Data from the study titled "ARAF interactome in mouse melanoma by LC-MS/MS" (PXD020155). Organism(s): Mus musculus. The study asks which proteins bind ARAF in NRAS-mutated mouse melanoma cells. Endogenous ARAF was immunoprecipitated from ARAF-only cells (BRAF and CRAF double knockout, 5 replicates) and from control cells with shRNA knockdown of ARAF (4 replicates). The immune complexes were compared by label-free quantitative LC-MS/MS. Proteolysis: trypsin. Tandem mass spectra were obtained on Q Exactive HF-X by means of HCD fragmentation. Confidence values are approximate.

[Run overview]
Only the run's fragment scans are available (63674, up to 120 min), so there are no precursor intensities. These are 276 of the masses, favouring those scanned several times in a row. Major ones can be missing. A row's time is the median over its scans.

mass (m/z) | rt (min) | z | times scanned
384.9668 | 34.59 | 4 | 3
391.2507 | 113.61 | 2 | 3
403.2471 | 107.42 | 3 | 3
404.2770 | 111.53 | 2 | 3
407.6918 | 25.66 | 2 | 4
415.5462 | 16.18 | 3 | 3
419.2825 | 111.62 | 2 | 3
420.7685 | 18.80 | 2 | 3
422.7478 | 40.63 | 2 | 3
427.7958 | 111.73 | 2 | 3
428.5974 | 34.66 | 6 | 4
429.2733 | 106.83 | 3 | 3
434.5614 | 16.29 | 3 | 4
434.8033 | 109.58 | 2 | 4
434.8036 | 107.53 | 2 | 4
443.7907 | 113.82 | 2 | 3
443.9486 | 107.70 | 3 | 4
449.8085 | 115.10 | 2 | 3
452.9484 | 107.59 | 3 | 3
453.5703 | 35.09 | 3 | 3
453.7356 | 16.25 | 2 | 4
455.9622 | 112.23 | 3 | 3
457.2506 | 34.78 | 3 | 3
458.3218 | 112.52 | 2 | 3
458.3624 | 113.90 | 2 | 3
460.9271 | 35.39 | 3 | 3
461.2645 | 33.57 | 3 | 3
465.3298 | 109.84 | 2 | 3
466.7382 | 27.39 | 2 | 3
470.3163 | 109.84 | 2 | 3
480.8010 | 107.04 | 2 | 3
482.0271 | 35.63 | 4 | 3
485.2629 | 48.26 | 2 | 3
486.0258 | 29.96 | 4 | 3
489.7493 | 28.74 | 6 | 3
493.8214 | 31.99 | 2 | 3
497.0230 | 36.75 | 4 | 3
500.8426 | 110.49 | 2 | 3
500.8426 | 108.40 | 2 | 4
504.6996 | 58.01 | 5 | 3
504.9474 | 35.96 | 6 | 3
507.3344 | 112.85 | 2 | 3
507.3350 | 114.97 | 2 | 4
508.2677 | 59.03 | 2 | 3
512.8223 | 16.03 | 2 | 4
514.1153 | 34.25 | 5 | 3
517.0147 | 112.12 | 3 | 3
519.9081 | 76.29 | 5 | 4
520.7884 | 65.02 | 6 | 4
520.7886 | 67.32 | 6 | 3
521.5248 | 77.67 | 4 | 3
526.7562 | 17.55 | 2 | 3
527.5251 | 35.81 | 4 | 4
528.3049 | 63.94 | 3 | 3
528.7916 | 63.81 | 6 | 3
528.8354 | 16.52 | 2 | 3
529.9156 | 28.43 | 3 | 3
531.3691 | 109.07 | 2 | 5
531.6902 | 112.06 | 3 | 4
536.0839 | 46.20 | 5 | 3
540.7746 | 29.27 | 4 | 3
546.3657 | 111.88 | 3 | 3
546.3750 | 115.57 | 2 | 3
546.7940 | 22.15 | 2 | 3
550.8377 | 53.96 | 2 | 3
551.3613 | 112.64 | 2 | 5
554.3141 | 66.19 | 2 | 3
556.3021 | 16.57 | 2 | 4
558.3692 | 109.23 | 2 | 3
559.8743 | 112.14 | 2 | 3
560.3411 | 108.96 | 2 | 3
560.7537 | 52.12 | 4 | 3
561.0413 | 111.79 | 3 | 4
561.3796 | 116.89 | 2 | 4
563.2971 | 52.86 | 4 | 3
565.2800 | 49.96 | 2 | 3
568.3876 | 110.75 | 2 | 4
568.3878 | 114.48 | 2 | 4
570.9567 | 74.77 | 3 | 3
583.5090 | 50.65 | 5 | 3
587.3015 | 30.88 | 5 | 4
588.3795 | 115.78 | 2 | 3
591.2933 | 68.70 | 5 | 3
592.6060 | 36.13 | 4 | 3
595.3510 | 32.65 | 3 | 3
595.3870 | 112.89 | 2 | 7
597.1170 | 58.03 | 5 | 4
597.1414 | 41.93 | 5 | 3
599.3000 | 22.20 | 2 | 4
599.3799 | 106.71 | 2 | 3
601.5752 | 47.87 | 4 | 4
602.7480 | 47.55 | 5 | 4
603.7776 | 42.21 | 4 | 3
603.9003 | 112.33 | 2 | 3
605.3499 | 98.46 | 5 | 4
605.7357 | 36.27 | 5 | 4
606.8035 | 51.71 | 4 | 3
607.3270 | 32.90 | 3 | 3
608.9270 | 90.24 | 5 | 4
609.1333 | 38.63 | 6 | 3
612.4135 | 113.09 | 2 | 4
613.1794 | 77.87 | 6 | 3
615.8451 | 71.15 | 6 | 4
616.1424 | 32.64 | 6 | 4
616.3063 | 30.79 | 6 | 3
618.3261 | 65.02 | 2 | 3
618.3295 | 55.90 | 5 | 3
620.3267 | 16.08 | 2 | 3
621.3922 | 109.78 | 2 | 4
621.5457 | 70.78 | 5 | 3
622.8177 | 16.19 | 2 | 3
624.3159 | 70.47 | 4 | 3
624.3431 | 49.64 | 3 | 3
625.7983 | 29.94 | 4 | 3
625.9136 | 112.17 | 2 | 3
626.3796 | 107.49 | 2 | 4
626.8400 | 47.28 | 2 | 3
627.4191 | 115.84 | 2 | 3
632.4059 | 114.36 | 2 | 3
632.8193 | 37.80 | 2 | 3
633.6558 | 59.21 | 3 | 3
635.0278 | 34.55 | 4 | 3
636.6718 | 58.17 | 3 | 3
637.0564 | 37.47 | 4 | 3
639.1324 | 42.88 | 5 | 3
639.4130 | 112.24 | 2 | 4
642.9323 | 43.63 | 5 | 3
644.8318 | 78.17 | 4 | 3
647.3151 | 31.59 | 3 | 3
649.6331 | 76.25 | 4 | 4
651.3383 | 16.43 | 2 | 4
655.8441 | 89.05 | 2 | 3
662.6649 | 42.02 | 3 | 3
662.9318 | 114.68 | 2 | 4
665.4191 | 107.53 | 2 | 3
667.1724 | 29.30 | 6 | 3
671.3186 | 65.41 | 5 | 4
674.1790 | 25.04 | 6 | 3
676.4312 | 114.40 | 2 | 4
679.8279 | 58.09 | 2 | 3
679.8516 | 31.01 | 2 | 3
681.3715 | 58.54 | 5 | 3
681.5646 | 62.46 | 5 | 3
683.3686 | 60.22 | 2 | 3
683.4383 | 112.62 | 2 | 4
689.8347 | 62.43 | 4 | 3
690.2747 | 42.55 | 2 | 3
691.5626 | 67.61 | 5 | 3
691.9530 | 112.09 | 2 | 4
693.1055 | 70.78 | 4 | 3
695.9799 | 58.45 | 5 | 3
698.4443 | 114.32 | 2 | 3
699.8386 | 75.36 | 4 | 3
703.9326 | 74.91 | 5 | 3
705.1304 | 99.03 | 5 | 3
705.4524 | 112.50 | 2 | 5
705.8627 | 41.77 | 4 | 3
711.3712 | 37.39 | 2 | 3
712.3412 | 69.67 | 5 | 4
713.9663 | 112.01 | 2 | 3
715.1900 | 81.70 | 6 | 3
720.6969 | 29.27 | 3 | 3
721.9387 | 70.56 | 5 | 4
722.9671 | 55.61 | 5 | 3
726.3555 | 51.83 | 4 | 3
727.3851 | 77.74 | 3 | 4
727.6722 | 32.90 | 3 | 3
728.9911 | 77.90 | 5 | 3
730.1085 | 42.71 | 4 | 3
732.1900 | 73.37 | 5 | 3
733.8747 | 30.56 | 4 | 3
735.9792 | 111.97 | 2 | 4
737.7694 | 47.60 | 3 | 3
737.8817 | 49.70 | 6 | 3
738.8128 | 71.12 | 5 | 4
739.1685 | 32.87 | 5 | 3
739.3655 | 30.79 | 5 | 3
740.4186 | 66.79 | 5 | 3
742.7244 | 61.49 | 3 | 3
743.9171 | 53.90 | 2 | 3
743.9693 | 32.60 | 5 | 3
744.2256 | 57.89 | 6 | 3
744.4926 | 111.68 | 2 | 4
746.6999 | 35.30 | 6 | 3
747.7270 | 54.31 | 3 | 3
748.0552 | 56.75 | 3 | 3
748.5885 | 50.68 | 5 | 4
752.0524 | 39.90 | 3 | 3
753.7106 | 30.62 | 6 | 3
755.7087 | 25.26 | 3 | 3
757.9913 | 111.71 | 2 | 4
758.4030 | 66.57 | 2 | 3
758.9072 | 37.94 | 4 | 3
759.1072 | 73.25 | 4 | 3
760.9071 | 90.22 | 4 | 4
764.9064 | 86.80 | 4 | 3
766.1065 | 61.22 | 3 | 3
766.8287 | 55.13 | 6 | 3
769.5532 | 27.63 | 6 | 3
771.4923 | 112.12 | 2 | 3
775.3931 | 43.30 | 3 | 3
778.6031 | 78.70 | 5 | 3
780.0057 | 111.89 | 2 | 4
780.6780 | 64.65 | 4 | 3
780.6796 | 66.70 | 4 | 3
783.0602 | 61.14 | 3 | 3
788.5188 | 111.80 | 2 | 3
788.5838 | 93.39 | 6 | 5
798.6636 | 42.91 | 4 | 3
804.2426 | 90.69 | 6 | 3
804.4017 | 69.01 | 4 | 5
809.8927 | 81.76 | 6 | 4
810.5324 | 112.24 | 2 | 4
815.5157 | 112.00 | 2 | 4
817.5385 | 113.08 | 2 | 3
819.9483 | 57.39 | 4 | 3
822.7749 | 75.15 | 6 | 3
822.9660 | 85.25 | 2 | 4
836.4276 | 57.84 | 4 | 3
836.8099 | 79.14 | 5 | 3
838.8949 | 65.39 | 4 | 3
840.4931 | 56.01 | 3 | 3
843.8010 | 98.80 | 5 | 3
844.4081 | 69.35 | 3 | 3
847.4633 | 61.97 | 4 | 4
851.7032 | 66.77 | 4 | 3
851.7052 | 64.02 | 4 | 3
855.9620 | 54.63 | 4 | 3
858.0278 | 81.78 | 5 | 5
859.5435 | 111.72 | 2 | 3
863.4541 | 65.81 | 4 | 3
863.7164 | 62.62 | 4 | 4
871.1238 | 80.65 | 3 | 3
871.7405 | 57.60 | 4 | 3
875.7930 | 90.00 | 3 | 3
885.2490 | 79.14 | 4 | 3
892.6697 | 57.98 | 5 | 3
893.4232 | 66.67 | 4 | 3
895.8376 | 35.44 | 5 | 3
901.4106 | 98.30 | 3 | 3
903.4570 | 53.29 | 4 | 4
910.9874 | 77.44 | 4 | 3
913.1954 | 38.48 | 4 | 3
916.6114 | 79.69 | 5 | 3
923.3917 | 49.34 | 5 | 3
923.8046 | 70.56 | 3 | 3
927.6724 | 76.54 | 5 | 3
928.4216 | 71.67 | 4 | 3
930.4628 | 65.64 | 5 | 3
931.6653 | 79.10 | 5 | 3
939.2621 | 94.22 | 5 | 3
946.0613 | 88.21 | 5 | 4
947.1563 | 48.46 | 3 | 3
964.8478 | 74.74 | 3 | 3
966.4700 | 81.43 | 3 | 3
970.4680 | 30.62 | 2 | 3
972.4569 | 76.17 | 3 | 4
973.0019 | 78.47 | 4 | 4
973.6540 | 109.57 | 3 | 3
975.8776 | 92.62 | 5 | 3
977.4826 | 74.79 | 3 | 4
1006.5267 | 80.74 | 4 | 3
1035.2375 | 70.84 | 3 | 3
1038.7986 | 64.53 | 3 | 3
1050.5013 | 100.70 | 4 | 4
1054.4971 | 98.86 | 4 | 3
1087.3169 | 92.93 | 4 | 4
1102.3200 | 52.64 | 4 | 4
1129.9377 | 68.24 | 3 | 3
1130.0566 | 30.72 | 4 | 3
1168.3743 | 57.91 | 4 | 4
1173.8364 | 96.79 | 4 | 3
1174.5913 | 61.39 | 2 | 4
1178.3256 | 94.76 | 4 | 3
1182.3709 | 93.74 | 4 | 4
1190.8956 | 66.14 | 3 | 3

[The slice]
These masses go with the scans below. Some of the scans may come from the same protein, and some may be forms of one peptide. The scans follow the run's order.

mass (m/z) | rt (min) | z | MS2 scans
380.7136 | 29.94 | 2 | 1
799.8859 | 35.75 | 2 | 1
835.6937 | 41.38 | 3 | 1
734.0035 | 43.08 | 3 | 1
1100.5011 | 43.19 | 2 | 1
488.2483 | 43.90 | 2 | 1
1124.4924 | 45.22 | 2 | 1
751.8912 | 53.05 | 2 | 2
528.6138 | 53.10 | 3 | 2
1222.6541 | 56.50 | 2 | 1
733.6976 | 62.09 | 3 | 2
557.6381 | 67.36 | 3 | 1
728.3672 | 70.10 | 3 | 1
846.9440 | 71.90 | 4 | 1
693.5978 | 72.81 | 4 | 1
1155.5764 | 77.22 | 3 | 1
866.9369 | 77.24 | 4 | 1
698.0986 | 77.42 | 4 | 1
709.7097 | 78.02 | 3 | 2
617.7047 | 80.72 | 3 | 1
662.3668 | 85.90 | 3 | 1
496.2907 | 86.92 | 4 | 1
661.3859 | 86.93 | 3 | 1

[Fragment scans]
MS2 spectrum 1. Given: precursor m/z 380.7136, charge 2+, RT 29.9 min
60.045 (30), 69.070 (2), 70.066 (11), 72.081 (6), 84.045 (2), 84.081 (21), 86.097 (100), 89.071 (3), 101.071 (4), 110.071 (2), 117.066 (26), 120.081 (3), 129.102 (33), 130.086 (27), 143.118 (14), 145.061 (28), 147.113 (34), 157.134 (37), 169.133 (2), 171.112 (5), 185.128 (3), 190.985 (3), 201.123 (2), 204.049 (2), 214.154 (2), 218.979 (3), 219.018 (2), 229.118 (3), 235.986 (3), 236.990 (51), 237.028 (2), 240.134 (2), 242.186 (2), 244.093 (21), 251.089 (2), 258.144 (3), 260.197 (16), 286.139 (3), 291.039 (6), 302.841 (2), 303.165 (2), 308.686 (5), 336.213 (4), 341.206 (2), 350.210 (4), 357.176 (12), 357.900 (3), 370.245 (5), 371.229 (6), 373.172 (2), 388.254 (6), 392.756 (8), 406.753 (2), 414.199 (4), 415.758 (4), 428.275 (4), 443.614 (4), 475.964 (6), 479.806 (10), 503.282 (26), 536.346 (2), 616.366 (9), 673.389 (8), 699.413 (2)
Ions assigned: 147.113 (y1), 260.197 (y2), 388.254 (y3), 503.282 (y4), 616.366 (y5), 308.686 (y5^2+), 673.389 (y6), 145.061 (b2), 258.144 (b3), 373.172 (b4), 129.102 (y1-18), 130.086 (y1-17), 242.186 (y2-18), 370.245 (y3-18), 371.229 (y3-17), 240.134 (b3-18), 60.045 (a1), 117.066 (a2), 143.118 (internal GL-28), 171.112 (internal GL), 201.123 (internal LD-28), 229.118 (internal LD), 244.093 (internal DQ), 286.139 (internal GLD), 357.176 (internal LDQ), 414.199 (internal GLDQ), 84.045 (imm(Q-17)), 84.081 (imm(K-17)), 86.097 (imm(L/I)), 101.071 (imm(Q))
Top hit: SGLDQIK
ID confidence: almost certain

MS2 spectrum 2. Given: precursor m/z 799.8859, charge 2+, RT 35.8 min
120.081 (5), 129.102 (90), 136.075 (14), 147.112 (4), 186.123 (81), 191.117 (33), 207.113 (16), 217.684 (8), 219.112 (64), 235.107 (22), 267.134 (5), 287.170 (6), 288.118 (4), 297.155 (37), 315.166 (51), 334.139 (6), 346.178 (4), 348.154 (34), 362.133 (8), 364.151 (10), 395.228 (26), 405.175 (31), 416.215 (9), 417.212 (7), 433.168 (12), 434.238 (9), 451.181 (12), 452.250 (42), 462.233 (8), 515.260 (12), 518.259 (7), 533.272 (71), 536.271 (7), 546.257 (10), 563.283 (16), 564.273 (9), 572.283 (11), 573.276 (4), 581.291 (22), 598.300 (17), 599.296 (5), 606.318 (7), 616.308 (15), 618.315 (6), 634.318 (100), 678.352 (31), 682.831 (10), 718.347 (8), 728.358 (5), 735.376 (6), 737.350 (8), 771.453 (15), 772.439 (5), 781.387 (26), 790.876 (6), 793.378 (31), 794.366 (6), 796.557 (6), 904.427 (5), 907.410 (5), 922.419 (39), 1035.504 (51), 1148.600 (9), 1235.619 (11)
Ions assigned: 147.112 (y1), 678.352 (y7), 793.378 (y8), 922.419 (y9), 1035.504 (y10), 518.259 (y10^2+), 1148.600 (y11), 1235.619 (y12), 618.315 (y12^2+), 682.831 (y13^2+), 718.347 (y14^2+), 235.107 (b2), 364.151 (b3), 451.181 (b4), 129.102 (y1-18), 433.168 (b4-18), 546.257 (b5-18), 207.113 (a2), 790.876 (precursor-18^2+), 288.118 (internal AES), 136.075 (imm(Y))
Top hit: YAESILEN[+0.9840]GSSSGRK
ID confidence: almost certain

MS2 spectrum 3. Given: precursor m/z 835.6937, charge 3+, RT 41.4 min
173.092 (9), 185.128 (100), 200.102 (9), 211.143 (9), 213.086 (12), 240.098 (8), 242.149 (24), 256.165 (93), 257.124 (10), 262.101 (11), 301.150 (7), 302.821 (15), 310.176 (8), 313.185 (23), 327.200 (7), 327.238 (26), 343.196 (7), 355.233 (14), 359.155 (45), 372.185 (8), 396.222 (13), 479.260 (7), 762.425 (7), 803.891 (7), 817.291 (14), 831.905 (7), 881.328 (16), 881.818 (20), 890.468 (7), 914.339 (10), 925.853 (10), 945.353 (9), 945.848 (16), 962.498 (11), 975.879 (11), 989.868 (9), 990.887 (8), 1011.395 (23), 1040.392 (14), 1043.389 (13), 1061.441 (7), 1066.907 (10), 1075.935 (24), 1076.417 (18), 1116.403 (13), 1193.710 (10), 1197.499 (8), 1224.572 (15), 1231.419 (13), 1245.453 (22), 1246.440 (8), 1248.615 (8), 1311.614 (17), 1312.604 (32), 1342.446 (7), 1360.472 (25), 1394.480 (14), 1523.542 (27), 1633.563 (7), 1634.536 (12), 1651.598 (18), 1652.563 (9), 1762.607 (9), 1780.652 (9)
Ions assigned: 310.176 (y2), 1043.389 (y6), 1245.453 (y8), 1360.472 (y9), 1523.542 (y10), 1651.598 (y11), 989.868 (y14^2+), 1040.392 (y15^2+), 1075.935 (y16^2+), 185.128 (b2), 256.165 (b3), 355.233 (b4), 1342.446 (y9-18), 1633.563 (y11-18), 817.291 (y11-18^2+), 1762.607 (y12-17), 881.328 (y12-18^2+), 881.818 (y12-17^2+), 945.353 (y13-18^2+), 945.848 (y13-17^2+), 1066.907 (y16-18^2+), 327.238 (a4), 173.092 (internal AT), 200.102 (internal AQ), 242.149 (internal AAV), 257.124 (internal QQ), 301.150 (internal TAQ), 313.185 (internal AAVA), 343.196 (internal AVAT), 372.185 (internal ATAQ)
Top hit: IAAVATAQQQYDSDTSC[+305.0682]HYK
ID confidence: highly likely

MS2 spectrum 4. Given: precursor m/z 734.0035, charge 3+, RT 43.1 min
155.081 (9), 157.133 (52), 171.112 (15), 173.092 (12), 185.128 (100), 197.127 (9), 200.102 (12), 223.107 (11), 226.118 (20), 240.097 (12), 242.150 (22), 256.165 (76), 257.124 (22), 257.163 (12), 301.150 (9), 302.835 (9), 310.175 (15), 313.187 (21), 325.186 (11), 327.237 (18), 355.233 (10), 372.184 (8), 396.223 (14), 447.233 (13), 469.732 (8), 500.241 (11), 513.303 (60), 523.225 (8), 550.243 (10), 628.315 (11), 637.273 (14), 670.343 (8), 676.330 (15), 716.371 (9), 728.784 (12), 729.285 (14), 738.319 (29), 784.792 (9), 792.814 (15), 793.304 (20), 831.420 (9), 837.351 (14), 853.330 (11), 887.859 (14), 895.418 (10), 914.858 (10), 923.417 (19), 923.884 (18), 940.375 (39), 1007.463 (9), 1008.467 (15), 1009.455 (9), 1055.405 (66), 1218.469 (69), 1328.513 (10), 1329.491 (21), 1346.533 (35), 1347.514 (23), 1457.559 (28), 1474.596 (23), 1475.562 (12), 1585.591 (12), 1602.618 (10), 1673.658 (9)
Against scan 3, this peptide measures about 305.07 Da lighter. The peaks in common include that scan's b2, b3, b4 and y2. Shifted by that mass: scan 3's y6 to 738.319, y8 to 940.375, y9 to 1055.405, y10 to 1218.469, y11 to 1346.533.
Ions assigned: 310.175 (y2), 447.233 (y3), 550.243 (y4), 637.273 (y5), 738.319 (y6), 940.375 (y8), 1055.405 (y9), 1218.469 (y10), 1346.533 (y11), 1474.596 (y12), 1673.658 (y14), 837.351 (y14^2+), 887.859 (y15^2+), 185.128 (b2), 256.165 (b3), 355.233 (b4), 1328.513 (y11-18), 1329.491 (y11-17), 1457.559 (y12-17), 728.784 (y12-18^2+), 729.285 (y12-17^2+), 792.814 (y13-18^2+), 793.304 (y13-17^2+), 914.858 (y16-17^2+), 157.133 (a2), 327.237 (a4), 155.081 (internal AT-18), 171.112 (internal AV), 173.092 (internal AT), 200.102 (internal AQ), 242.150 (internal AAV), 257.124 (internal QQ), 301.150 (internal TAQ), 313.187 (internal AAVA), 372.184 (internal ATAQ)
Top hit: IAAVATAQQQYDSDTSCHYK
ID confidence: almost certain

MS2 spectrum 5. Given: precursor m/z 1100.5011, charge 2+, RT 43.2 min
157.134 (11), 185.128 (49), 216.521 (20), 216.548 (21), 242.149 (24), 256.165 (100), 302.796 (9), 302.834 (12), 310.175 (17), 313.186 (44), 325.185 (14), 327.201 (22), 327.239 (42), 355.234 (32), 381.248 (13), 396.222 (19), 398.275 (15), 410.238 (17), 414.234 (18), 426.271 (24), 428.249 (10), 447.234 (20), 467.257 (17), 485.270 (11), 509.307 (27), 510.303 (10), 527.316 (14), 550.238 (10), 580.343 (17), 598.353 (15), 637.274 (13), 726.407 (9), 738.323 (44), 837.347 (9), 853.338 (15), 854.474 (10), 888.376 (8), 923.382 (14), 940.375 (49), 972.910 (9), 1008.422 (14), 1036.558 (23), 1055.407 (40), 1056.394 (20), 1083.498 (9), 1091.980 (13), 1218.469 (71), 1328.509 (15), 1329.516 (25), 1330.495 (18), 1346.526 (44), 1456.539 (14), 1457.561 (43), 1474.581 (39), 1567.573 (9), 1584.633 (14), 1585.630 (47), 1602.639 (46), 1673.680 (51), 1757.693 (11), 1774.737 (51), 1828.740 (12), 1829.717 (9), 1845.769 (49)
The same neutral mass as scan 4, at another charge and at about the same time. The peaks in common include scan 4's y6, y8, y9, y10, y11, y12, y14 and y14^2+.
Ions assigned: 310.175 (y2), 447.234 (y3), 550.238 (y4), 637.274 (y5), 738.323 (y6), 853.338 (y7), 940.375 (y8), 1055.407 (y9), 1218.469 (y10), 1346.526 (y11), 1474.581 (y12), 1602.639 (y13), 1673.680 (y14), 837.347 (y14^2+), 1774.737 (y15), 1845.769 (y16), 923.382 (y16^2+), 972.910 (y17^2+), 1008.422 (y18^2+), 185.128 (b2), 256.165 (b3), 355.234 (b4), 426.271 (b5), 527.316 (b6), 598.353 (b7), 726.407 (b8), 854.474 (b9), 1328.509 (y11-18), 1329.516 (y11-17), 1457.561 (y12-17), 1584.633 (y13-18), 1585.630 (y13-17), 1757.693 (y15-17), 1828.740 (y16-17), 509.307 (b6-18), 580.343 (b7-18), 157.134 (a2), 327.239 (a4), 398.275 (a5), 1091.980 (precursor-17^2+), 242.149 (internal AAV), 313.186 (internal AAVA)
Top hit: IAAVATAQQQYDSDTSCHYK
ID confidence: almost certain

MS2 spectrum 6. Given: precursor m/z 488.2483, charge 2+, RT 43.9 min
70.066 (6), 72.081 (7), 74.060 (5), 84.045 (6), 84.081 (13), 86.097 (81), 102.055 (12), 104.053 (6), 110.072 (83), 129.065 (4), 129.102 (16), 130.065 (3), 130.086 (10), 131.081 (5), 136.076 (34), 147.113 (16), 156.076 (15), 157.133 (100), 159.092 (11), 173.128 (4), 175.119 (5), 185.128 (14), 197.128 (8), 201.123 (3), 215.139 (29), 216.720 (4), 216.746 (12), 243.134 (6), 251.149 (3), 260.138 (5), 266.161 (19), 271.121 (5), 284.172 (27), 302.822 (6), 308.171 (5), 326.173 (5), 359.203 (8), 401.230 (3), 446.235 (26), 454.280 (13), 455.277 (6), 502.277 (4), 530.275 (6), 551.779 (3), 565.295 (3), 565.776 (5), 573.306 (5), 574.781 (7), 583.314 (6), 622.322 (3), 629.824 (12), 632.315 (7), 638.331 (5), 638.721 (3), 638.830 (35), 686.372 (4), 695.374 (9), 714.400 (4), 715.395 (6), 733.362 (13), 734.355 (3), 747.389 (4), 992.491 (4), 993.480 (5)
Ions assigned: 175.119 (y1), 359.203 (y3), 446.235 (y4), 632.315 (y5), 733.362 (y6), 243.134 (b2), 326.173 (b3-18), 102.055 (a1), 215.139 (a2), 70.066 (imm(P)), 74.060 (imm(T)), 84.045 (imm(E-18)), 86.097 (imm(L/I)), 159.092 (imm(W))
Top hit: EITWSPSR
ID confidence: almost certain

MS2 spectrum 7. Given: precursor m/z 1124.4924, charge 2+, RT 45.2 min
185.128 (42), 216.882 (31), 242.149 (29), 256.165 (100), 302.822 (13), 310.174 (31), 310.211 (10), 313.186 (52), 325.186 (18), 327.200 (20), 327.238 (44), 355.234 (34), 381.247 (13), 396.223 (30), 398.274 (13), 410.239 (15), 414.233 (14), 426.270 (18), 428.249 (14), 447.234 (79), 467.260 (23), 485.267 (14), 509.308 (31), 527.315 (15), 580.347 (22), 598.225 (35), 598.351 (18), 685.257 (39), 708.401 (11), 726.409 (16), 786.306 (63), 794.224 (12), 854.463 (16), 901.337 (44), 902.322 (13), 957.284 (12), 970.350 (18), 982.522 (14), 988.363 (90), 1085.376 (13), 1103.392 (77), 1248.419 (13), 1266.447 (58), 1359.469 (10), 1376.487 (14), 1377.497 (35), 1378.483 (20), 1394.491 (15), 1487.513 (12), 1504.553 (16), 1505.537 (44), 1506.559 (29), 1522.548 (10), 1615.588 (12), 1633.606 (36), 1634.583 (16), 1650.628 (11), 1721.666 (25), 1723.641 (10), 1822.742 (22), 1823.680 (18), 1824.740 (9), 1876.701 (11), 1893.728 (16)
Relative to scan 4, the neutral mass is about 47.98 Da heavier. Shared peaks include scan 4's b2, b3, b4, y2 and y3. Moved by the same mass: that scan's y4 to 598.225, y5 to 685.257, y6 to 786.306, y8 to 988.363, y9 to 1103.392.
Ions assigned: 310.174 (y2), 447.234 (y3), 598.225 (y4), 685.257 (y5), 786.306 (y6), 901.337 (y7), 988.363 (y8), 1103.392 (y9), 1266.447 (y10), 1394.491 (y11), 1522.548 (y12), 1650.628 (y13), 1721.666 (y14), 1893.728 (y16), 185.128 (b2), 256.165 (b3), 355.234 (b4), 426.270 (b5), 527.315 (b6), 598.351 (b7), 726.409 (b8), 854.463 (b9), 982.522 (b10), 970.350 (y8-18), 1085.376 (y9-18), 1376.487 (y11-18), 1377.497 (y11-17), 1504.553 (y12-18), 1505.537 (y12-17), 1633.606 (y13-17), 1876.701 (y16-17), 509.308 (b6-18), 580.347 (b7-18), 708.401 (b8-18), 327.238 (a4), 398.274 (a5), 242.149 (internal AAV), 313.186 (internal AAVA)
Top hit: IAAVATAQQQYDSDTSC[+47.9847]HYK
ID confidence: highly likely

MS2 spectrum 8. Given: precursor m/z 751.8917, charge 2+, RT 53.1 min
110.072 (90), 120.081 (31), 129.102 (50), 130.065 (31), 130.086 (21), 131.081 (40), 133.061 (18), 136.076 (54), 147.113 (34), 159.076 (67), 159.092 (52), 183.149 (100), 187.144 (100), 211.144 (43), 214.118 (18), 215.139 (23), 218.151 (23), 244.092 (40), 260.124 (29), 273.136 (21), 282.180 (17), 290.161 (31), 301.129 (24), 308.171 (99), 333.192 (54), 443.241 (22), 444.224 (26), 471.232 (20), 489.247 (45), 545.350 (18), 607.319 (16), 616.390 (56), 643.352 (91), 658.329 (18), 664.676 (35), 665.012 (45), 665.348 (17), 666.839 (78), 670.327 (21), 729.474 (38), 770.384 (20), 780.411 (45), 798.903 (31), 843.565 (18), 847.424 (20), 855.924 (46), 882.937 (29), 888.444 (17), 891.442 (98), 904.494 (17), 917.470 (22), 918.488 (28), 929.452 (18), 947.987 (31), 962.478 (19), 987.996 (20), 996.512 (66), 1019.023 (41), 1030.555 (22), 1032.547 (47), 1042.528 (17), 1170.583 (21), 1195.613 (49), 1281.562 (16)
Ions assigned: 147.113 (y1), 333.192 (y2), 1032.547 (y9), 1195.613 (y10), 666.839 (y11^2+), 308.171 (b3), 471.232 (b4), 929.452 (b9), 1042.528 (b10), 1170.583 (b11), 129.102 (y1-18), 130.086 (y1-17), 443.241 (y3-18), 444.224 (y3-17), 658.329 (y11-17^2+), 290.161 (b3-18), 670.327 (b12-17^2+), 110.072 (imm(H)), 136.076 (imm(Y)), 159.092 (imm(W))
Top hit: AVHYNGSSLLQWK
ID confidence: almost certain

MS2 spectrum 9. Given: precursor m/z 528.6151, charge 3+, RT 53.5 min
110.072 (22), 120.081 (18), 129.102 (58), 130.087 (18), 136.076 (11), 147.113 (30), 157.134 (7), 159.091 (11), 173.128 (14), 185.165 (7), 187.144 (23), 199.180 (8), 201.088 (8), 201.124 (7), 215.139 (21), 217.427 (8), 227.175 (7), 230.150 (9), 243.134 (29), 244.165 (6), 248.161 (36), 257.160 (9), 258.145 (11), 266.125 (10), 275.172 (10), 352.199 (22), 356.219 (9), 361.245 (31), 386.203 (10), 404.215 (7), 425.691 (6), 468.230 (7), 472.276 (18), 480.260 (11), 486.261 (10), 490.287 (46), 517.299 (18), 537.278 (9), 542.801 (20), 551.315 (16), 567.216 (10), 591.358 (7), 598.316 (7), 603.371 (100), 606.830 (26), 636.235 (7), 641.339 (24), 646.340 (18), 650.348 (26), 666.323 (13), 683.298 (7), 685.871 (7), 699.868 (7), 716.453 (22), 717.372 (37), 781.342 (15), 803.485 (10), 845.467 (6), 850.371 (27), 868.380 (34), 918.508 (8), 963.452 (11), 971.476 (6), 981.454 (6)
Ions assigned: 147.113 (y1), 248.161 (y2), 361.245 (y3), 490.287 (y4), 603.371 (y5), 716.453 (y6), 803.485 (y7), 918.508 (y8), 215.139 (b2), 352.199 (b3), 480.260 (b4), 537.278 (b5), 666.323 (b6), 781.342 (b7), 868.380 (b8), 129.102 (y1-18), 130.087 (y1-17), 230.150 (y2-18), 472.276 (y4-18), 850.371 (b8-18), 425.691 (b8-18^2+), 963.452 (b9-18), 187.144 (a2), 173.128 (internal SL-28), 199.180 (internal LL-28), 201.124 (internal SL), 227.175 (internal LL), 243.134 (internal LE), 266.125 (internal HQ), 356.219 (internal LLE), 110.072 (imm(H))
Top hit: TLHQGEDSLLELTK
ID confidence: almost certain

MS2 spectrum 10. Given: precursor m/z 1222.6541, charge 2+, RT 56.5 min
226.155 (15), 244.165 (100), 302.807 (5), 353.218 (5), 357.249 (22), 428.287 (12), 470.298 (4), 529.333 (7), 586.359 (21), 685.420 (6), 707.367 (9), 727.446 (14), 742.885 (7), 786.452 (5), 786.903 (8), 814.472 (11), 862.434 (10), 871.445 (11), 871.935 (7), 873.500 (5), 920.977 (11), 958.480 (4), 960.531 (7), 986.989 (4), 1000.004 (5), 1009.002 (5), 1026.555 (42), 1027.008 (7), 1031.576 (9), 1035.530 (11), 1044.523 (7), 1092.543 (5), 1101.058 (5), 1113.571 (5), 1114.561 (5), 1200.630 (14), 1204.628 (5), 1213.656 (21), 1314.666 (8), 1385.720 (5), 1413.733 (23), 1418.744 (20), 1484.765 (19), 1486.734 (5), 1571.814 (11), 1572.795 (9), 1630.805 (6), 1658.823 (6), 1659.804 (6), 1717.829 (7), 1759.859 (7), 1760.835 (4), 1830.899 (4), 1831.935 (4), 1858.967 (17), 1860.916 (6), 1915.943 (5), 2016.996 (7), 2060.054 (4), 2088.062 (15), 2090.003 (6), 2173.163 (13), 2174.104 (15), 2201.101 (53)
Ions assigned: 244.165 (y2), 357.249 (y3), 428.287 (y4), 529.333 (y5), 586.359 (y6), 685.420 (y7), 873.500 (y9), 960.531 (y10), 1031.576 (y11), 1418.744 (y15), 1630.805 (y17), 1717.829 (y18), 2173.163 (y22), 470.298 (b5), 727.446 (b7), 814.472 (b8), 1026.555 (b10), 1113.571 (b11), 1200.630 (b12), 1314.666 (b13), 1413.733 (b14), 707.367 (b14^2+), 1484.765 (b15), 742.885 (b15^2+), 1571.814 (b16), 1658.823 (b17), 1759.859 (b18), 1858.967 (b19), 1915.943 (b20), 958.480 (b20^2+), 2016.996 (b21), 1009.002 (b21^2+), 2088.062 (b22), 1044.523 (b22^2+), 2201.101 (b23), 1101.058 (b23^2+), 226.155 (y2-18), 353.218 (b4-18), 871.445 (b18-18^2+), 871.935 (b18-17^2+), 920.977 (b19-18^2+), 1000.004 (b21-18^2+), 1035.530 (b22-18^2+), 1092.543 (b23-17^2+), 2060.054 (a22), 1213.656 (precursor-18^2+)
Top hit: GLTVVTRSPDSSNVASSTVGTALPK
ID confidence: almost certain

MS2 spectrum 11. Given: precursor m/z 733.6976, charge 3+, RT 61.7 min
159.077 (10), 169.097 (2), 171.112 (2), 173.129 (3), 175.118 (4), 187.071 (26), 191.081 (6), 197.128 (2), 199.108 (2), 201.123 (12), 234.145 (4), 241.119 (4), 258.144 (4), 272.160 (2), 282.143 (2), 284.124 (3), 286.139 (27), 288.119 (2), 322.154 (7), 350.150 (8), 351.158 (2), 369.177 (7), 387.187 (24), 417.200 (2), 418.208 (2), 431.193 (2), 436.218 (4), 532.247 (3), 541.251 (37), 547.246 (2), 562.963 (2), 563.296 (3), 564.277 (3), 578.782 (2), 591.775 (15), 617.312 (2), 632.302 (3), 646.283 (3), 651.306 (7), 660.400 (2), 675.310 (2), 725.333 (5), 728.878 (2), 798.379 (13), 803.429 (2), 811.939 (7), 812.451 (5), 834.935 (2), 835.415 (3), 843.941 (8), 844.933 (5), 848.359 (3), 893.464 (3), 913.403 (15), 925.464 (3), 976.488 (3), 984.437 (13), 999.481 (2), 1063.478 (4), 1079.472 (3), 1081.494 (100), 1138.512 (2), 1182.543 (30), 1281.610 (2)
Ions assigned: 175.118 (y1), 843.941 (y14^2+), 562.963 (y14^3+), 925.464 (y15^2+), 350.150 (b2), 811.939 (y14-64^2+), 834.935 (y14-18^2+), 835.415 (y14-17^2+), 322.154 (a2), 563.296 (y14^3+ isotope)
Top hit: YWYPIDM[+15.9949]LERPPAGYRR
ID confidence: about even

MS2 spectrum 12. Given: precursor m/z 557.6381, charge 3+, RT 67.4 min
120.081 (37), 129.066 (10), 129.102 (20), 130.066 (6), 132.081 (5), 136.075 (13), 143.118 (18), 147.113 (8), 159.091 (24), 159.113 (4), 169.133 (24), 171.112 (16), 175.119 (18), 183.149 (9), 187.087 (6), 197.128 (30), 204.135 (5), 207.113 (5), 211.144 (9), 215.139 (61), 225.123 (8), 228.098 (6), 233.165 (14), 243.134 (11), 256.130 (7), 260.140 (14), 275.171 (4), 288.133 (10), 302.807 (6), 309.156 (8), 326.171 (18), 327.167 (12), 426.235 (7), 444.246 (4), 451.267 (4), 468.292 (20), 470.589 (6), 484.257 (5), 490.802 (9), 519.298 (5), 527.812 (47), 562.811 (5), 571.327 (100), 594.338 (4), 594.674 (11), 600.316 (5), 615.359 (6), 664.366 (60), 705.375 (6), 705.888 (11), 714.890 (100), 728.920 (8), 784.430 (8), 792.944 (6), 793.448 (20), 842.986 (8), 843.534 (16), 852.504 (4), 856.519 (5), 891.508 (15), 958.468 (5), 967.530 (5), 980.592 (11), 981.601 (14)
Ions assigned: 175.119 (y1), 468.292 (y4), 615.359 (y5), 527.812 (y9^2+), 571.327 (y10^2+), 664.366 (y11^2+), 714.890 (y12^2+), 243.134 (b2), 451.267 (y4-17), 519.298 (y9-17^2+), 562.811 (y10-17^2+), 705.888 (y12-18^2+), 225.123 (b2-18), 326.171 (b3-18), 215.139 (a2), 169.133 (internal PV-28), 197.128 (internal PV), 260.140 (internal TW-28), 288.133 (internal TW), 120.081 (imm(F)), 159.091 (imm(W))
Top hit: EITWSPSRVFPPVR
ID confidence: almost certain

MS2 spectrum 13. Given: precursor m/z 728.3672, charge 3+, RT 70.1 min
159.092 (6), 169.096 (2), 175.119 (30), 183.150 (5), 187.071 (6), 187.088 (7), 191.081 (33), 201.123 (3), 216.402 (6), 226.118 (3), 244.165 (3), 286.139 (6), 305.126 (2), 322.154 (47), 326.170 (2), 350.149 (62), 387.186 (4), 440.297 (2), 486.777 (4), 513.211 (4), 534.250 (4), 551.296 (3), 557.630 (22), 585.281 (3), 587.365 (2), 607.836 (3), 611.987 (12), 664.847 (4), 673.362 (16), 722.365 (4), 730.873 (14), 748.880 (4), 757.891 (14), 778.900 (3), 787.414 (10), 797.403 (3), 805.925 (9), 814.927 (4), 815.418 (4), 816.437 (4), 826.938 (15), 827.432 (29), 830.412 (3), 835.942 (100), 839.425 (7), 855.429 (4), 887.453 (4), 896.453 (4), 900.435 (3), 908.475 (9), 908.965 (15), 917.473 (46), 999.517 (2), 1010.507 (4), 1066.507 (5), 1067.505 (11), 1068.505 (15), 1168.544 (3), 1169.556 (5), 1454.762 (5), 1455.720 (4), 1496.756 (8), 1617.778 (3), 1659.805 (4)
Ions assigned: 175.119 (y1), 816.437 (y7), 486.777 (y8^2+), 607.836 (y10^2+), 673.362 (y11^2+), 730.873 (y12^2+), 787.414 (y13^2+), 835.942 (y14^2+), 557.630 (y14^3+), 917.473 (y15^2+), 611.987 (y15^3+), 1010.507 (y16^2+), 350.149 (b2), 513.211 (b3), 664.847 (y11-17^2+), 778.900 (y13-17^2+), 826.938 (y14-18^2+), 827.432 (y14-17^2+), 908.475 (y15-18^2+), 908.965 (y15-17^2+), 322.154 (a2), 722.365 (precursor-18^3+), 169.096 (internal PA), 226.118 (internal PAG), 326.170 (internal PID), 159.092 (imm(W))
Top hit: YWYPIDMLERPPAGYRR
ID confidence: almost certain

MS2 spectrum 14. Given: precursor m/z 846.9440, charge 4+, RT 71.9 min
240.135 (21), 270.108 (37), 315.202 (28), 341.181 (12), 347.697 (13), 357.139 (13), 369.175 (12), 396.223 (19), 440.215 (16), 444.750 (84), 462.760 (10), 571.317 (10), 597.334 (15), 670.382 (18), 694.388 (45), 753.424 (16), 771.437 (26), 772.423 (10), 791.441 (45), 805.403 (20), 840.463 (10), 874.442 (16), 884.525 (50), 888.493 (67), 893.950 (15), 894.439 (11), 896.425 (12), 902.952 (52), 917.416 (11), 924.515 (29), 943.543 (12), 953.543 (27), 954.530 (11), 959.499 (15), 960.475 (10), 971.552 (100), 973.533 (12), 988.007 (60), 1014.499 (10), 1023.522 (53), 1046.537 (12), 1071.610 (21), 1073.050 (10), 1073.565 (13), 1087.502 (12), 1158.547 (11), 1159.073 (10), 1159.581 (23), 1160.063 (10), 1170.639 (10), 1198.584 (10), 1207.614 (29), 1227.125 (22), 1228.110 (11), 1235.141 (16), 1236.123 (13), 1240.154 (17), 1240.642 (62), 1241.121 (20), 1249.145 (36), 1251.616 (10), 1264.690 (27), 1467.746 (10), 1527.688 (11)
Ions assigned: 315.202 (y3), 597.334 (y6), 694.388 (y7), 347.697 (y7^2+), 791.441 (y8), 396.223 (y8^2+), 888.493 (y9), 444.750 (y9^2+), 874.442 (y16^2+), 902.952 (y17^2+), 959.499 (y18^2+), 988.007 (y19^2+), 1023.522 (y20^2+), 1073.050 (y21^2+), 1159.073 (y23^2+), 1207.614 (y24^2+), 805.403 (y24^3+), 571.317 (b5), 670.382 (b6), 771.437 (b7), 884.525 (b8), 971.552 (b9), 1240.642 (b12), 1249.145 (b24^2+), 893.950 (y17-18^2+), 894.439 (y17-17^2+), 1198.584 (y24-18^2+), 753.424 (b7-18), 953.543 (b9-18), 954.530 (b9-17), 1046.537 (b20-17^2+), 270.108 (internal PGD), 357.139 (internal SPGD), 369.175 (internal PGDV), 440.215 (internal PGDVA), 1159.581 (y23^2+ isotope)
Top hit: SVRLDVTLSPGDVAGIGWERTEGTPPPPGQPAK
ID confidence: almost certain

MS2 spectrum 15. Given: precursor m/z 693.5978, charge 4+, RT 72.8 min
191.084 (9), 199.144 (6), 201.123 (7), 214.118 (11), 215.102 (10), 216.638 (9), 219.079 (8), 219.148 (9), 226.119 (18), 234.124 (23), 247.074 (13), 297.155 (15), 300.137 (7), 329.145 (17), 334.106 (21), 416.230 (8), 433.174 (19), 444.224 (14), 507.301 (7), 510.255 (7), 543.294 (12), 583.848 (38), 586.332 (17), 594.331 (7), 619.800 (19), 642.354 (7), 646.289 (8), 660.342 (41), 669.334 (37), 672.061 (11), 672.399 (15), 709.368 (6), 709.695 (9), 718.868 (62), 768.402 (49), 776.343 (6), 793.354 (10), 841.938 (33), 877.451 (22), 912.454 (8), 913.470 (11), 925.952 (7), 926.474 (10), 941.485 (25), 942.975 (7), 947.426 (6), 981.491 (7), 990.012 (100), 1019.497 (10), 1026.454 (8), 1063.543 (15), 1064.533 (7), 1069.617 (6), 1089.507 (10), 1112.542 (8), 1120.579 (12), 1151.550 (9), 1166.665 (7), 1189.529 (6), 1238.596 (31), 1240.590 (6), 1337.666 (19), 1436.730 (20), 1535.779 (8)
Ions assigned: 507.301 (y4), 594.331 (y5), 1151.550 (y10), 1238.596 (y11), 619.800 (y11^2+), 1337.666 (y12), 669.334 (y12^2+), 1436.730 (y13), 718.868 (y13^2+), 1535.779 (y14), 768.402 (y14^2+), 841.938 (y15^2+), 877.451 (y16^2+), 941.485 (y18^2+), 990.012 (y19^2+), 660.342 (y19^3+), 1063.543 (y20^2+), 709.368 (y20^3+), 1120.579 (y21^2+), 433.174 (b4), 646.289 (b6), 793.354 (b7), 947.426 (b9), 1089.507 (b11), 981.491 (y19-17^2+), 300.137 (b3-18), 191.084 (internal SM-28), 199.144 (internal VV), 214.118 (internal VN), 215.102 (internal DV), 219.079 (internal SM), 226.119 (internal PGA), 247.074 (internal MD), 297.155 (internal PGAA), 329.145 (internal DVN), 334.106 (internal SMD), 444.224 (internal PGAAF), 543.294 (internal PGAAFV), 709.695 (y20^3+ isotope)
Top hit: VSMDVNFPGAAFVVVSCKES[-18.0106]QSGFRK
ID confidence: about even
Other contenders: VSMDVNFPGAAFVVVSCKE[-18.0106]SQSGFRK, less likely; VSMDVNFPGAAFVVVS[-18.0106]CKESQSGFRK, less likely
The peaks do not settle the modification site.

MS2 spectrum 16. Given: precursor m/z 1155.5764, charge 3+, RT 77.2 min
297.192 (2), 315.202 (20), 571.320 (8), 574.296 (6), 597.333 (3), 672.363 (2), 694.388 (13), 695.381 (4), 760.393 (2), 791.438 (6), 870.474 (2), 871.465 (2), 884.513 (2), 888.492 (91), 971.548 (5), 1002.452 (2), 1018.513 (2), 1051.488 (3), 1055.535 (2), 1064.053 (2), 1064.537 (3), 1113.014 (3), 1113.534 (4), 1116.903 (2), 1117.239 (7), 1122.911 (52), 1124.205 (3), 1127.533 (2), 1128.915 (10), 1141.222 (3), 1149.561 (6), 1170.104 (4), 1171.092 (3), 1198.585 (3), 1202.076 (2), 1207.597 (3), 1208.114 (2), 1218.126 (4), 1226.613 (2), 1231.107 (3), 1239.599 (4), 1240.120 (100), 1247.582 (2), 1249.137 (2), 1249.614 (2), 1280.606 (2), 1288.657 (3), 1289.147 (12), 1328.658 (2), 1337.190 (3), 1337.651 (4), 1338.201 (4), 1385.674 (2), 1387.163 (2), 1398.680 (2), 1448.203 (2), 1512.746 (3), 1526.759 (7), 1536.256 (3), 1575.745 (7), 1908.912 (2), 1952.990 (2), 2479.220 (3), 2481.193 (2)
Relative to scan 14, this peptide measures about 79.96 Da heavier. The peaks in common include scan 14's b5, b8, b9, y3, y6, y7, y8 and y9. Moved by the same mass, divided by the ion's charge: scan 14's y24^2+ to 1247.582.
Ions assigned: 315.202 (y3), 597.333 (y6), 694.388 (y7), 791.438 (y8), 888.492 (y9), 1512.746 (y14), 1247.582 (y24^2+), 571.320 (b5), 884.513 (b8), 971.548 (b9), 1952.990 (b19), 1170.104 (b22^2+), 1337.651 (b25^2+), 1575.745 (b30^2+), 297.192 (y3-18), 871.465 (y9-17), 1051.488 (y10-18), 1064.053 (y21-98^2+), 1198.585 (y24-98^2+), 2479.220 (b24-98), 1240.120 (b24-98^2+), 1280.606 (b24-17^2+), 1288.657 (b25-98^2+), 1328.658 (b25-18^2+), 1337.190 (b26-98^2+), 1526.759 (b30-98^2+), 1122.911 (precursor-98^3+), 1149.561 (precursor-18^3+), 574.296 (internal PPPPGQ)
Top hit: SVRLDVTLSPGDVAGIGWERTEGT[+79.9663]PPPPGQPAK
ID confidence: more likely than not

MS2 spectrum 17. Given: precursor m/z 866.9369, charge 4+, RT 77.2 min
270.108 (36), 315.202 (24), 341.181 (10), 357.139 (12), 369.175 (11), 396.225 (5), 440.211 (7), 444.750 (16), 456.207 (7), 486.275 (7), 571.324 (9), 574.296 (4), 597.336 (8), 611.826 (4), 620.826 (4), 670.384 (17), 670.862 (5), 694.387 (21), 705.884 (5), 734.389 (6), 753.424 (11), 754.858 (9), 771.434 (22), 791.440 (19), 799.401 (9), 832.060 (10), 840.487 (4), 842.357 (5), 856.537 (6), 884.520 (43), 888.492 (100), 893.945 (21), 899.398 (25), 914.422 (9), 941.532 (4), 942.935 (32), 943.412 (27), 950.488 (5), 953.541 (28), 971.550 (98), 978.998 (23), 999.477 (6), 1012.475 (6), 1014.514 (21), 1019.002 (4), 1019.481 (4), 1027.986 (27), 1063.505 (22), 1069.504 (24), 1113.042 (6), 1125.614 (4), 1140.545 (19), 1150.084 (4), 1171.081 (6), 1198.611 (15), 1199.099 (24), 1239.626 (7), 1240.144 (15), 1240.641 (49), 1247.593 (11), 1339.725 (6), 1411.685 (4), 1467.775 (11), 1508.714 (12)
Against scan 14, the neutral mass is about 79.97 Da heavier. The peaks in common include scan 14's b12, y3, y6, y7, y8, y8^2+, y9 and y9^2+. Shifted by that mass, divided by the ion's charge: scan 14's y16^2+ to 914.422, y17^2+ to 942.935, y18^2+ to 999.477, y19^2+ to 1027.986, y20^2+ to 1063.505.
Ions assigned: 315.202 (y3), 597.336 (y6), 694.387 (y7), 791.440 (y8), 396.225 (y8^2+), 888.492 (y9), 444.750 (y9^2+), 1069.504 (y10), 914.422 (y16^2+), 942.935 (y17^2+), 999.477 (y18^2+), 1027.986 (y19^2+), 1063.505 (y20^2+), 1113.042 (y21^2+), 1247.593 (y24^2+), 832.060 (y24^3+), 571.324 (b5), 670.384 (b6), 771.434 (b7), 884.520 (b8), 971.550 (b9), 486.275 (b9^2+), 1125.614 (b11), 1240.641 (b12), 620.826 (b12^2+), 1339.725 (b13), 705.884 (b14^2+), 1467.775 (b15), 734.389 (b15^2+), 1198.611 (b23^2+), 799.401 (b23^3+), 893.945 (y17-98^2+), 950.488 (y18-98^2+), 978.998 (y19-98^2+), 1019.481 (y19-17^2+), 1014.514 (y20-98^2+), 1150.084 (y23-98^2+), 753.424 (b7-18), 953.541 (b9-18), 611.826 (b12-18^2+), 1240.144 (b24-98^2+), 270.108 (internal PGD), 357.139 (internal SPGD), 369.175 (internal PGDV), 440.211 (internal PGDVA), 574.296 (internal PPPPGQ)
Top hit: SVRLDVTLSPGDVAGIGWERTEGT[+79.9663]PPPPGQPAK
ID confidence: highly likely

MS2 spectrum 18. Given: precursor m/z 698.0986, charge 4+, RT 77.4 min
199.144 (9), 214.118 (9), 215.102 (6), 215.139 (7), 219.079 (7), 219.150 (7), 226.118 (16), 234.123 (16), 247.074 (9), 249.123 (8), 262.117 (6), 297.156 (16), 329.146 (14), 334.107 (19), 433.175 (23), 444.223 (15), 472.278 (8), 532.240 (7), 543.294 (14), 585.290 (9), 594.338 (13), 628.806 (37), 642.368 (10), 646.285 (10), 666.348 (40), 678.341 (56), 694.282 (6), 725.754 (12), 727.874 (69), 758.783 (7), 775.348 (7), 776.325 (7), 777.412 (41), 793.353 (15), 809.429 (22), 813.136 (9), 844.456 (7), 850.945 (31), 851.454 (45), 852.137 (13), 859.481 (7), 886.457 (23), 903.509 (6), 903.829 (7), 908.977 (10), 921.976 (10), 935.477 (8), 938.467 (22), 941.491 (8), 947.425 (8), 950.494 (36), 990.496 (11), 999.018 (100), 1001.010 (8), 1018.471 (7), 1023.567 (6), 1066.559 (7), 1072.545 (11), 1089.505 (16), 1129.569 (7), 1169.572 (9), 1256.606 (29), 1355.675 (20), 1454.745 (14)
Ions assigned: 594.338 (y5), 809.429 (y7), 938.467 (y8), 1066.559 (y9), 1169.572 (y10), 585.290 (y10^2+), 1256.606 (y11), 628.806 (y11^2+), 1355.675 (y12), 678.341 (y12^2+), 1454.745 (y13), 727.874 (y13^2+), 777.412 (y14^2+), 850.945 (y15^2+), 886.457 (y16^2+), 921.976 (y17^2+), 950.494 (y18^2+), 999.018 (y19^2+), 666.348 (y19^3+), 1072.545 (y20^2+), 1129.569 (y21^2+), 433.175 (b4), 532.240 (b5), 646.285 (b6), 793.353 (b7), 947.425 (b9), 1018.471 (b10), 1089.505 (b11), 941.491 (y18-18^2+), 990.496 (y19-17^2+), 775.348 (b7-18), 776.325 (b7-17), 199.144 (internal VV), 214.118 (internal VN), 215.102 (internal DV), 219.079 (internal SM), 226.118 (internal PGA), 234.123 (internal NF-28), 247.074 (internal MD), 262.117 (internal NF), 297.156 (internal PGAA), 329.146 (internal DVN), 334.107 (internal SMD), 444.223 (internal PGAAF), 543.294 (internal PGAAFV), 851.454 (y15^2+ isotope)
Top hit: VSMDVNFPGAAFVVVSCKESQSGFRK
ID confidence: almost certain

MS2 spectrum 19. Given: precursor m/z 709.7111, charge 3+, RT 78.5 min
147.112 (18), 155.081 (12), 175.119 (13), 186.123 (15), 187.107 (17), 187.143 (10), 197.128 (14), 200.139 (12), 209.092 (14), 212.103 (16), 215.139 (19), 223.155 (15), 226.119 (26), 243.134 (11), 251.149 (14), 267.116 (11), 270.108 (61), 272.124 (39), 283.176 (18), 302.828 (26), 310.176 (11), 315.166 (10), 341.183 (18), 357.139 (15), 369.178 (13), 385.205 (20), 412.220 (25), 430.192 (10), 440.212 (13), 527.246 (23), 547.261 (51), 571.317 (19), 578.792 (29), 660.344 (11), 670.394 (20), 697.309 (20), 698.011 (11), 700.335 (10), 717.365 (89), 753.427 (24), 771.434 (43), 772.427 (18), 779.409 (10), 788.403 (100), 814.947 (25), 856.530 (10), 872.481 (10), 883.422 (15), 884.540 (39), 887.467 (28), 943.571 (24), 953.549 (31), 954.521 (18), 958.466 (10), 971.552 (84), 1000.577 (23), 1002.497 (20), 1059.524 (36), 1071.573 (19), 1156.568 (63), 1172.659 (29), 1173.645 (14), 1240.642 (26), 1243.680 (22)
Compared with scan 14, this peptide measures about 1257.64 Da lighter. The peaks in common include scan 14's b5, b6, b7, b9 and b12. Shifted by that mass, divided by the ion's charge: that scan's y24^2+ to 578.792 (y11^2+ here).
Ions assigned: 175.119 (y1), 547.261 (y4), 660.344 (y5), 717.365 (y6), 788.403 (y7), 887.467 (y8), 1002.497 (y9), 1059.524 (y10), 1156.568 (y11), 578.792 (y11^2+), 187.107 (b2), 571.317 (b5), 670.394 (b6), 771.434 (b7), 971.552 (b9), 1240.642 (b12), 700.335 (y6-17), 753.427 (b7-18), 953.549 (b9-18), 954.521 (b9-17), 155.081 (internal PG), 187.143 (internal TL-28), 197.128 (internal TL-18), 215.139 (internal TL), 270.108 (internal PGD), 272.124 (internal GDV), 357.139 (internal SPGD), 369.178 (internal PGDV), 440.212 (internal PGDVA)
Top hit: SVRLDVTLSPGDVAGIGWER
ID confidence: almost certain

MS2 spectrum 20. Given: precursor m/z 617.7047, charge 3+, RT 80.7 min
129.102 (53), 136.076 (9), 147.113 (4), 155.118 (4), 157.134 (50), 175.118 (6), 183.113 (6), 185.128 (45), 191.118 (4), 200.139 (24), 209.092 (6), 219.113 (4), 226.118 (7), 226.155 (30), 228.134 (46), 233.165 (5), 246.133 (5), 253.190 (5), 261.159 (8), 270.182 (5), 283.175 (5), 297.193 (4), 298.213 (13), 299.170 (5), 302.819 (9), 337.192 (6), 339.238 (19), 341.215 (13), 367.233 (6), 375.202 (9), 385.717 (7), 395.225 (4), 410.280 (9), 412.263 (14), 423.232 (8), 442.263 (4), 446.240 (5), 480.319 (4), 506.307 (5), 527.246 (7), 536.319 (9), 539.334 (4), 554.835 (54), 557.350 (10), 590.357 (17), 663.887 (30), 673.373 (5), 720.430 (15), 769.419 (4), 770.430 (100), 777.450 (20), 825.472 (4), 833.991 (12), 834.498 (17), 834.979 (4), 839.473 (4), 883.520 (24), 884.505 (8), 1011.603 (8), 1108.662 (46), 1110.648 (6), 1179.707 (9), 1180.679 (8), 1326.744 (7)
Ions assigned: 175.118 (y1), 423.232 (y3), 536.319 (y4), 673.373 (y5), 337.192 (y5^2+), 770.430 (y6), 385.717 (y6^2+), 883.520 (y7), 442.263 (y7^2+), 1011.603 (y8), 506.307 (y8^2+), 1108.662 (y9), 554.835 (y9^2+), 1179.707 (y10), 590.357 (y10^2+), 663.887 (y11^2+), 720.430 (y12^2+), 777.450 (y13^2+), 833.991 (y14^2+), 185.128 (b2), 298.213 (b3), 825.472 (y14-17^2+), 395.225 (b4-17), 157.134 (a2), 191.118 (internal FA-28), 200.139 (internal LN-28), 219.113 (internal FA), 226.155 (internal PK), 228.134 (internal LN), 233.165 (internal IF-28), 261.159 (internal IF), 297.193 (internal APK), 339.238 (internal PKL), 341.215 (internal LLN), 375.202 (internal NIF), 446.240 (internal NIFA), 834.498 (y14^2+ isotope)
Top hit: ALLNIFAPKLPHLFTR
ID confidence: almost certain

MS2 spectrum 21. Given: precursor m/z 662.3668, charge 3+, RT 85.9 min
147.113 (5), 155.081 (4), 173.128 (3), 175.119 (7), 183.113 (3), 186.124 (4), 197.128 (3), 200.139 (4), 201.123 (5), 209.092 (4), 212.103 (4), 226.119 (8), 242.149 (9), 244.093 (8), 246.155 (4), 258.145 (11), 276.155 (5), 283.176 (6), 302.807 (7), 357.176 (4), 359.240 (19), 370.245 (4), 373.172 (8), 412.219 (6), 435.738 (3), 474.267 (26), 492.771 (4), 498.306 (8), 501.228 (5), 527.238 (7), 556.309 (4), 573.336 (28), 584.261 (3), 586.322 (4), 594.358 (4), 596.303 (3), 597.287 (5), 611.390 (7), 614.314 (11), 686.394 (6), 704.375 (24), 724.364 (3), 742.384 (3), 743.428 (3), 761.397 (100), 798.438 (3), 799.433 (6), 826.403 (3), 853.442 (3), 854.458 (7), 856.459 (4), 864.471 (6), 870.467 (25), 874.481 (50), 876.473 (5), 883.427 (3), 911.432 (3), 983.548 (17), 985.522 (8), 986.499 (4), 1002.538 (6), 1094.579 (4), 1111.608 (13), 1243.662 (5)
Ions assigned: 175.119 (y1), 246.155 (y2), 359.240 (y3), 474.267 (y4), 573.336 (y5), 704.375 (y6), 761.397 (y7), 874.481 (y8), 1002.538 (y9), 686.394 (y13^2+), 864.471 (y16^2+), 258.145 (b3), 373.172 (b4), 501.228 (b5), 614.314 (b6), 799.433 (b8), 870.467 (b9), 435.738 (b9^2+), 983.548 (b10), 1111.608 (b11), 556.309 (b11^2+), 985.522 (y9-17), 492.771 (y9-18^2+), 596.303 (b6-18), 597.287 (b6-17), 853.442 (b9-17), 1094.579 (b11-17), 586.322 (a6), 186.124 (internal KG), 242.149 (internal QI), 244.093 (internal DQ), 357.176 (internal LDQ), 370.245 (internal QIK)
Top hit: SGLDQIKGALQLGMVDIAR
ID confidence: almost certain

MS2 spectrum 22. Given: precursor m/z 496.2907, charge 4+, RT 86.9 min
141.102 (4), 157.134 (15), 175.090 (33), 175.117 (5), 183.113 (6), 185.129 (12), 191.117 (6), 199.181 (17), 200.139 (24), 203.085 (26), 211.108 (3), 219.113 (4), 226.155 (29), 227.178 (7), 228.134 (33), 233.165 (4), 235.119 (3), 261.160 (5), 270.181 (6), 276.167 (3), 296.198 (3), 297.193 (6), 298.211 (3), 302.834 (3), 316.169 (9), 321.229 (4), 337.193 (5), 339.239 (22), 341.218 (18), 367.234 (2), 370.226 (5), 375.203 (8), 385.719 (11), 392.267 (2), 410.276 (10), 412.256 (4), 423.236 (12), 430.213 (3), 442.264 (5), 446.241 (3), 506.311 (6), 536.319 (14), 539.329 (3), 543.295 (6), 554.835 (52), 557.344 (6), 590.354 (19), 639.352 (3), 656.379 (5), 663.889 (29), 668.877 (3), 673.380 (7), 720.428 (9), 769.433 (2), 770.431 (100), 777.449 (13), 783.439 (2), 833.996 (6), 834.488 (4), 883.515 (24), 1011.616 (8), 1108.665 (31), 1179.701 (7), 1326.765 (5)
Against scan 20, this peptide measures about 131.04 Da heavier. Recurring here: scan 20's y9, y9^2+, y10, y10^2+, y11^2+, y12^2+, y13^2+ and y14^2+. Shifted by that mass: scan 20's b2 to 316.169 (b3 here).
Ions assigned: 175.117 (y1), 276.167 (y2), 423.236 (y3), 536.319 (y4), 673.380 (y5), 337.193 (y5^2+), 770.431 (y6), 385.719 (y6^2+), 883.515 (y7), 442.264 (y7^2+), 1011.616 (y8), 506.311 (y8^2+), 1108.665 (y9), 554.835 (y9^2+), 370.226 (y9^3+), 1179.701 (y10), 590.354 (y10^2+), 1326.765 (y11), 663.889 (y11^2+), 720.428 (y12^2+), 777.449 (y13^2+), 833.996 (y14^2+), 203.085 (b2), 316.169 (b3), 543.295 (b5), 656.379 (b6), 639.352 (b6-17), 175.090 (a2), 157.134 (internal AL-28), 185.129 (internal AL), 191.117 (internal FA-28), 199.181 (internal LL-28), 200.139 (internal LN-28), 219.113 (internal FA), 226.155 (internal PK), 227.178 (internal LL), 228.134 (internal LN), 233.165 (internal IF-28), 235.119 (internal PH), 261.160 (internal IF), 297.193 (internal APK), 298.211 (internal ALL), 339.239 (internal PKL), 341.218 (internal LLN), 375.203 (internal NIF), 410.276 (internal APKL), 412.256 (internal ALLN), 446.241 (internal NIFA)
Top hit: MALLNIFAPKLPHLFTR
ID confidence: almost certain

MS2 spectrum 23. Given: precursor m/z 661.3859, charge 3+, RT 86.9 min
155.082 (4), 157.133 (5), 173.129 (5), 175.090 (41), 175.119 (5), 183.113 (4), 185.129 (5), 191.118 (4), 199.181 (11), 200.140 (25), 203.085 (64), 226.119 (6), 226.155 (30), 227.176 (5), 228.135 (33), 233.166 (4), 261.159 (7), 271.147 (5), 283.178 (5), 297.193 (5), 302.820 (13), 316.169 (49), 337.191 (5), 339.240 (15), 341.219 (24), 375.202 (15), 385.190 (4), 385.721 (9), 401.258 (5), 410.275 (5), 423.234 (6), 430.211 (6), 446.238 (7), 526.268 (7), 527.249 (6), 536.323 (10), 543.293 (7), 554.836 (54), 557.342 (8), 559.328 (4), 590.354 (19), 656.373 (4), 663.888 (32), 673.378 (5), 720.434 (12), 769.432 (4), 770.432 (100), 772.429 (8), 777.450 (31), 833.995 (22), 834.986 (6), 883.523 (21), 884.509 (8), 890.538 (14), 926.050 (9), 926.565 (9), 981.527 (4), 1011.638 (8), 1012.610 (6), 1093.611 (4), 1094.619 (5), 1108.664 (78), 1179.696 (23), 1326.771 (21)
Same neutral mass as scan 22, in a different charge state and at about the same time. Shared peaks include that scan's y9^2+, y10, y10^2+, y11, y11^2+, y12^2+, y13^2+ and y14^2+.
Ions assigned: 175.119 (y1), 423.234 (y3), 536.323 (y4), 673.378 (y5), 337.191 (y5^2+), 770.432 (y6), 385.721 (y6^2+), 883.523 (y7), 1108.664 (y9), 554.836 (y9^2+), 1179.696 (y10), 590.354 (y10^2+), 1326.771 (y11), 663.888 (y11^2+), 720.434 (y12^2+), 777.450 (y13^2+), 833.995 (y14^2+), 890.538 (y15^2+), 926.050 (y16^2+), 203.085 (b2), 316.169 (b3), 543.293 (b5), 656.373 (b6), 526.268 (b5-17), 175.090 (a2), 157.133 (internal AL-28), 185.129 (internal AL), 199.181 (internal LL-28), 200.140 (internal LN-28), 226.155 (internal PK), 227.176 (internal LL), 228.135 (internal LN), 233.166 (internal IF-28), 261.159 (internal IF), 297.193 (internal APK), 339.240 (internal PKL), 341.219 (internal LLN), 375.202 (internal NIF), 410.275 (internal APKL), 446.238 (internal NIFA)
Top hit: MALLNIFAPKLPHLFTR
ID confidence: almost certain

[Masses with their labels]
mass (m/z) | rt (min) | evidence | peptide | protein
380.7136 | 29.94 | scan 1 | SGLDQIK | Hectd4
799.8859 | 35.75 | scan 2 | YAESILEN[+0.9840]GSSSGRK | Hectd4
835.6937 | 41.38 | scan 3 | IAAVATAQQQYDSDTSC[+305.0682]HYK | Hectd4
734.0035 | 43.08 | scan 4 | IAAVATAQQQYDSDTSCHYK | Hectd4
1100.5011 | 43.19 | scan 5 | IAAVATAQQQYDSDTSCHYK | Hectd4
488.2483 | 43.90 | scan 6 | EITWSPSR | Hectd4
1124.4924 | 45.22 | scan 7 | IAAVATAQQQYDSDTSC[+47.9847]HYK | Hectd4
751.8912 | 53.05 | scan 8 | AVHYNGSSLLQWK | Hectd4
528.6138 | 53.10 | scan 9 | TLHQGEDSLLELTK | Hectd4
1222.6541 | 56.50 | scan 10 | GLTVVTRSPDSSNVASSTVGTALPK | Hectd4
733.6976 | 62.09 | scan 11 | YWYPIDM[+15.9949]LERPPAGYRR (uncertain) | Hectd4, if the peptide is right
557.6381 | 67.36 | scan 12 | EITWSPSRVFPPVR | Hectd4
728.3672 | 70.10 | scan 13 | YWYPIDMLERPPAGYRR | Hectd4
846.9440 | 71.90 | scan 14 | SVRLDVTLSPGDVAGIGWERTEGTPPPPGQPAK | Hectd4
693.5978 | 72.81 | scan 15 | VSMDVNFPGAAFVVVSCKES[-18.0106]QSGFRK (site uncertain) | Hectd4
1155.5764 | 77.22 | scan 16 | SVRLDVTLSPGDVAGIGWERTEGT[+79.9663]PPPPGQPAK (uncertain) | Hectd4, if the peptide is right
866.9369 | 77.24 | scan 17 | SVRLDVTLSPGDVAGIGWERTEGT[+79.9663]PPPPGQPAK | Hectd4
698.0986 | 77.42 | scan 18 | VSMDVNFPGAAFVVVSCKESQSGFRK | Hectd4
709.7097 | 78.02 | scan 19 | SVRLDVTLSPGDVAGIGWER | Hectd4
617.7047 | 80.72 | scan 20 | ALLNIFAPKLPHLFTR | Hectd4
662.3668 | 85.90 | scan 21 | SGLDQIKGALQLGMVDIAR | Hectd4
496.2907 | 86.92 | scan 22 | MALLNIFAPKLPHLFTR | Hectd4
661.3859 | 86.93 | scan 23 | MALLNIFAPKLPHLFTR | Hectd4

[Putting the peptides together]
- Scans 1, 2, 3, 4, 5, 6, 7, 8, 9, 10, 12, 13, 14, 15, 17, 18, 19, 20, 21, 22 and 23: 15 peptides of HECT domain E3 ubiquitin protein ligase 4 (Hectd4, E9Q2E4). These scans cover residues 2128-2142, 2362-2375, 2467-2512, 2615-2634, 2700-2718, 2758-2782, 2823-2839, 2873-2889, 2966-2979 and 3004-3029 of its 4418 residues. Scans 11 and 16 may belong here too.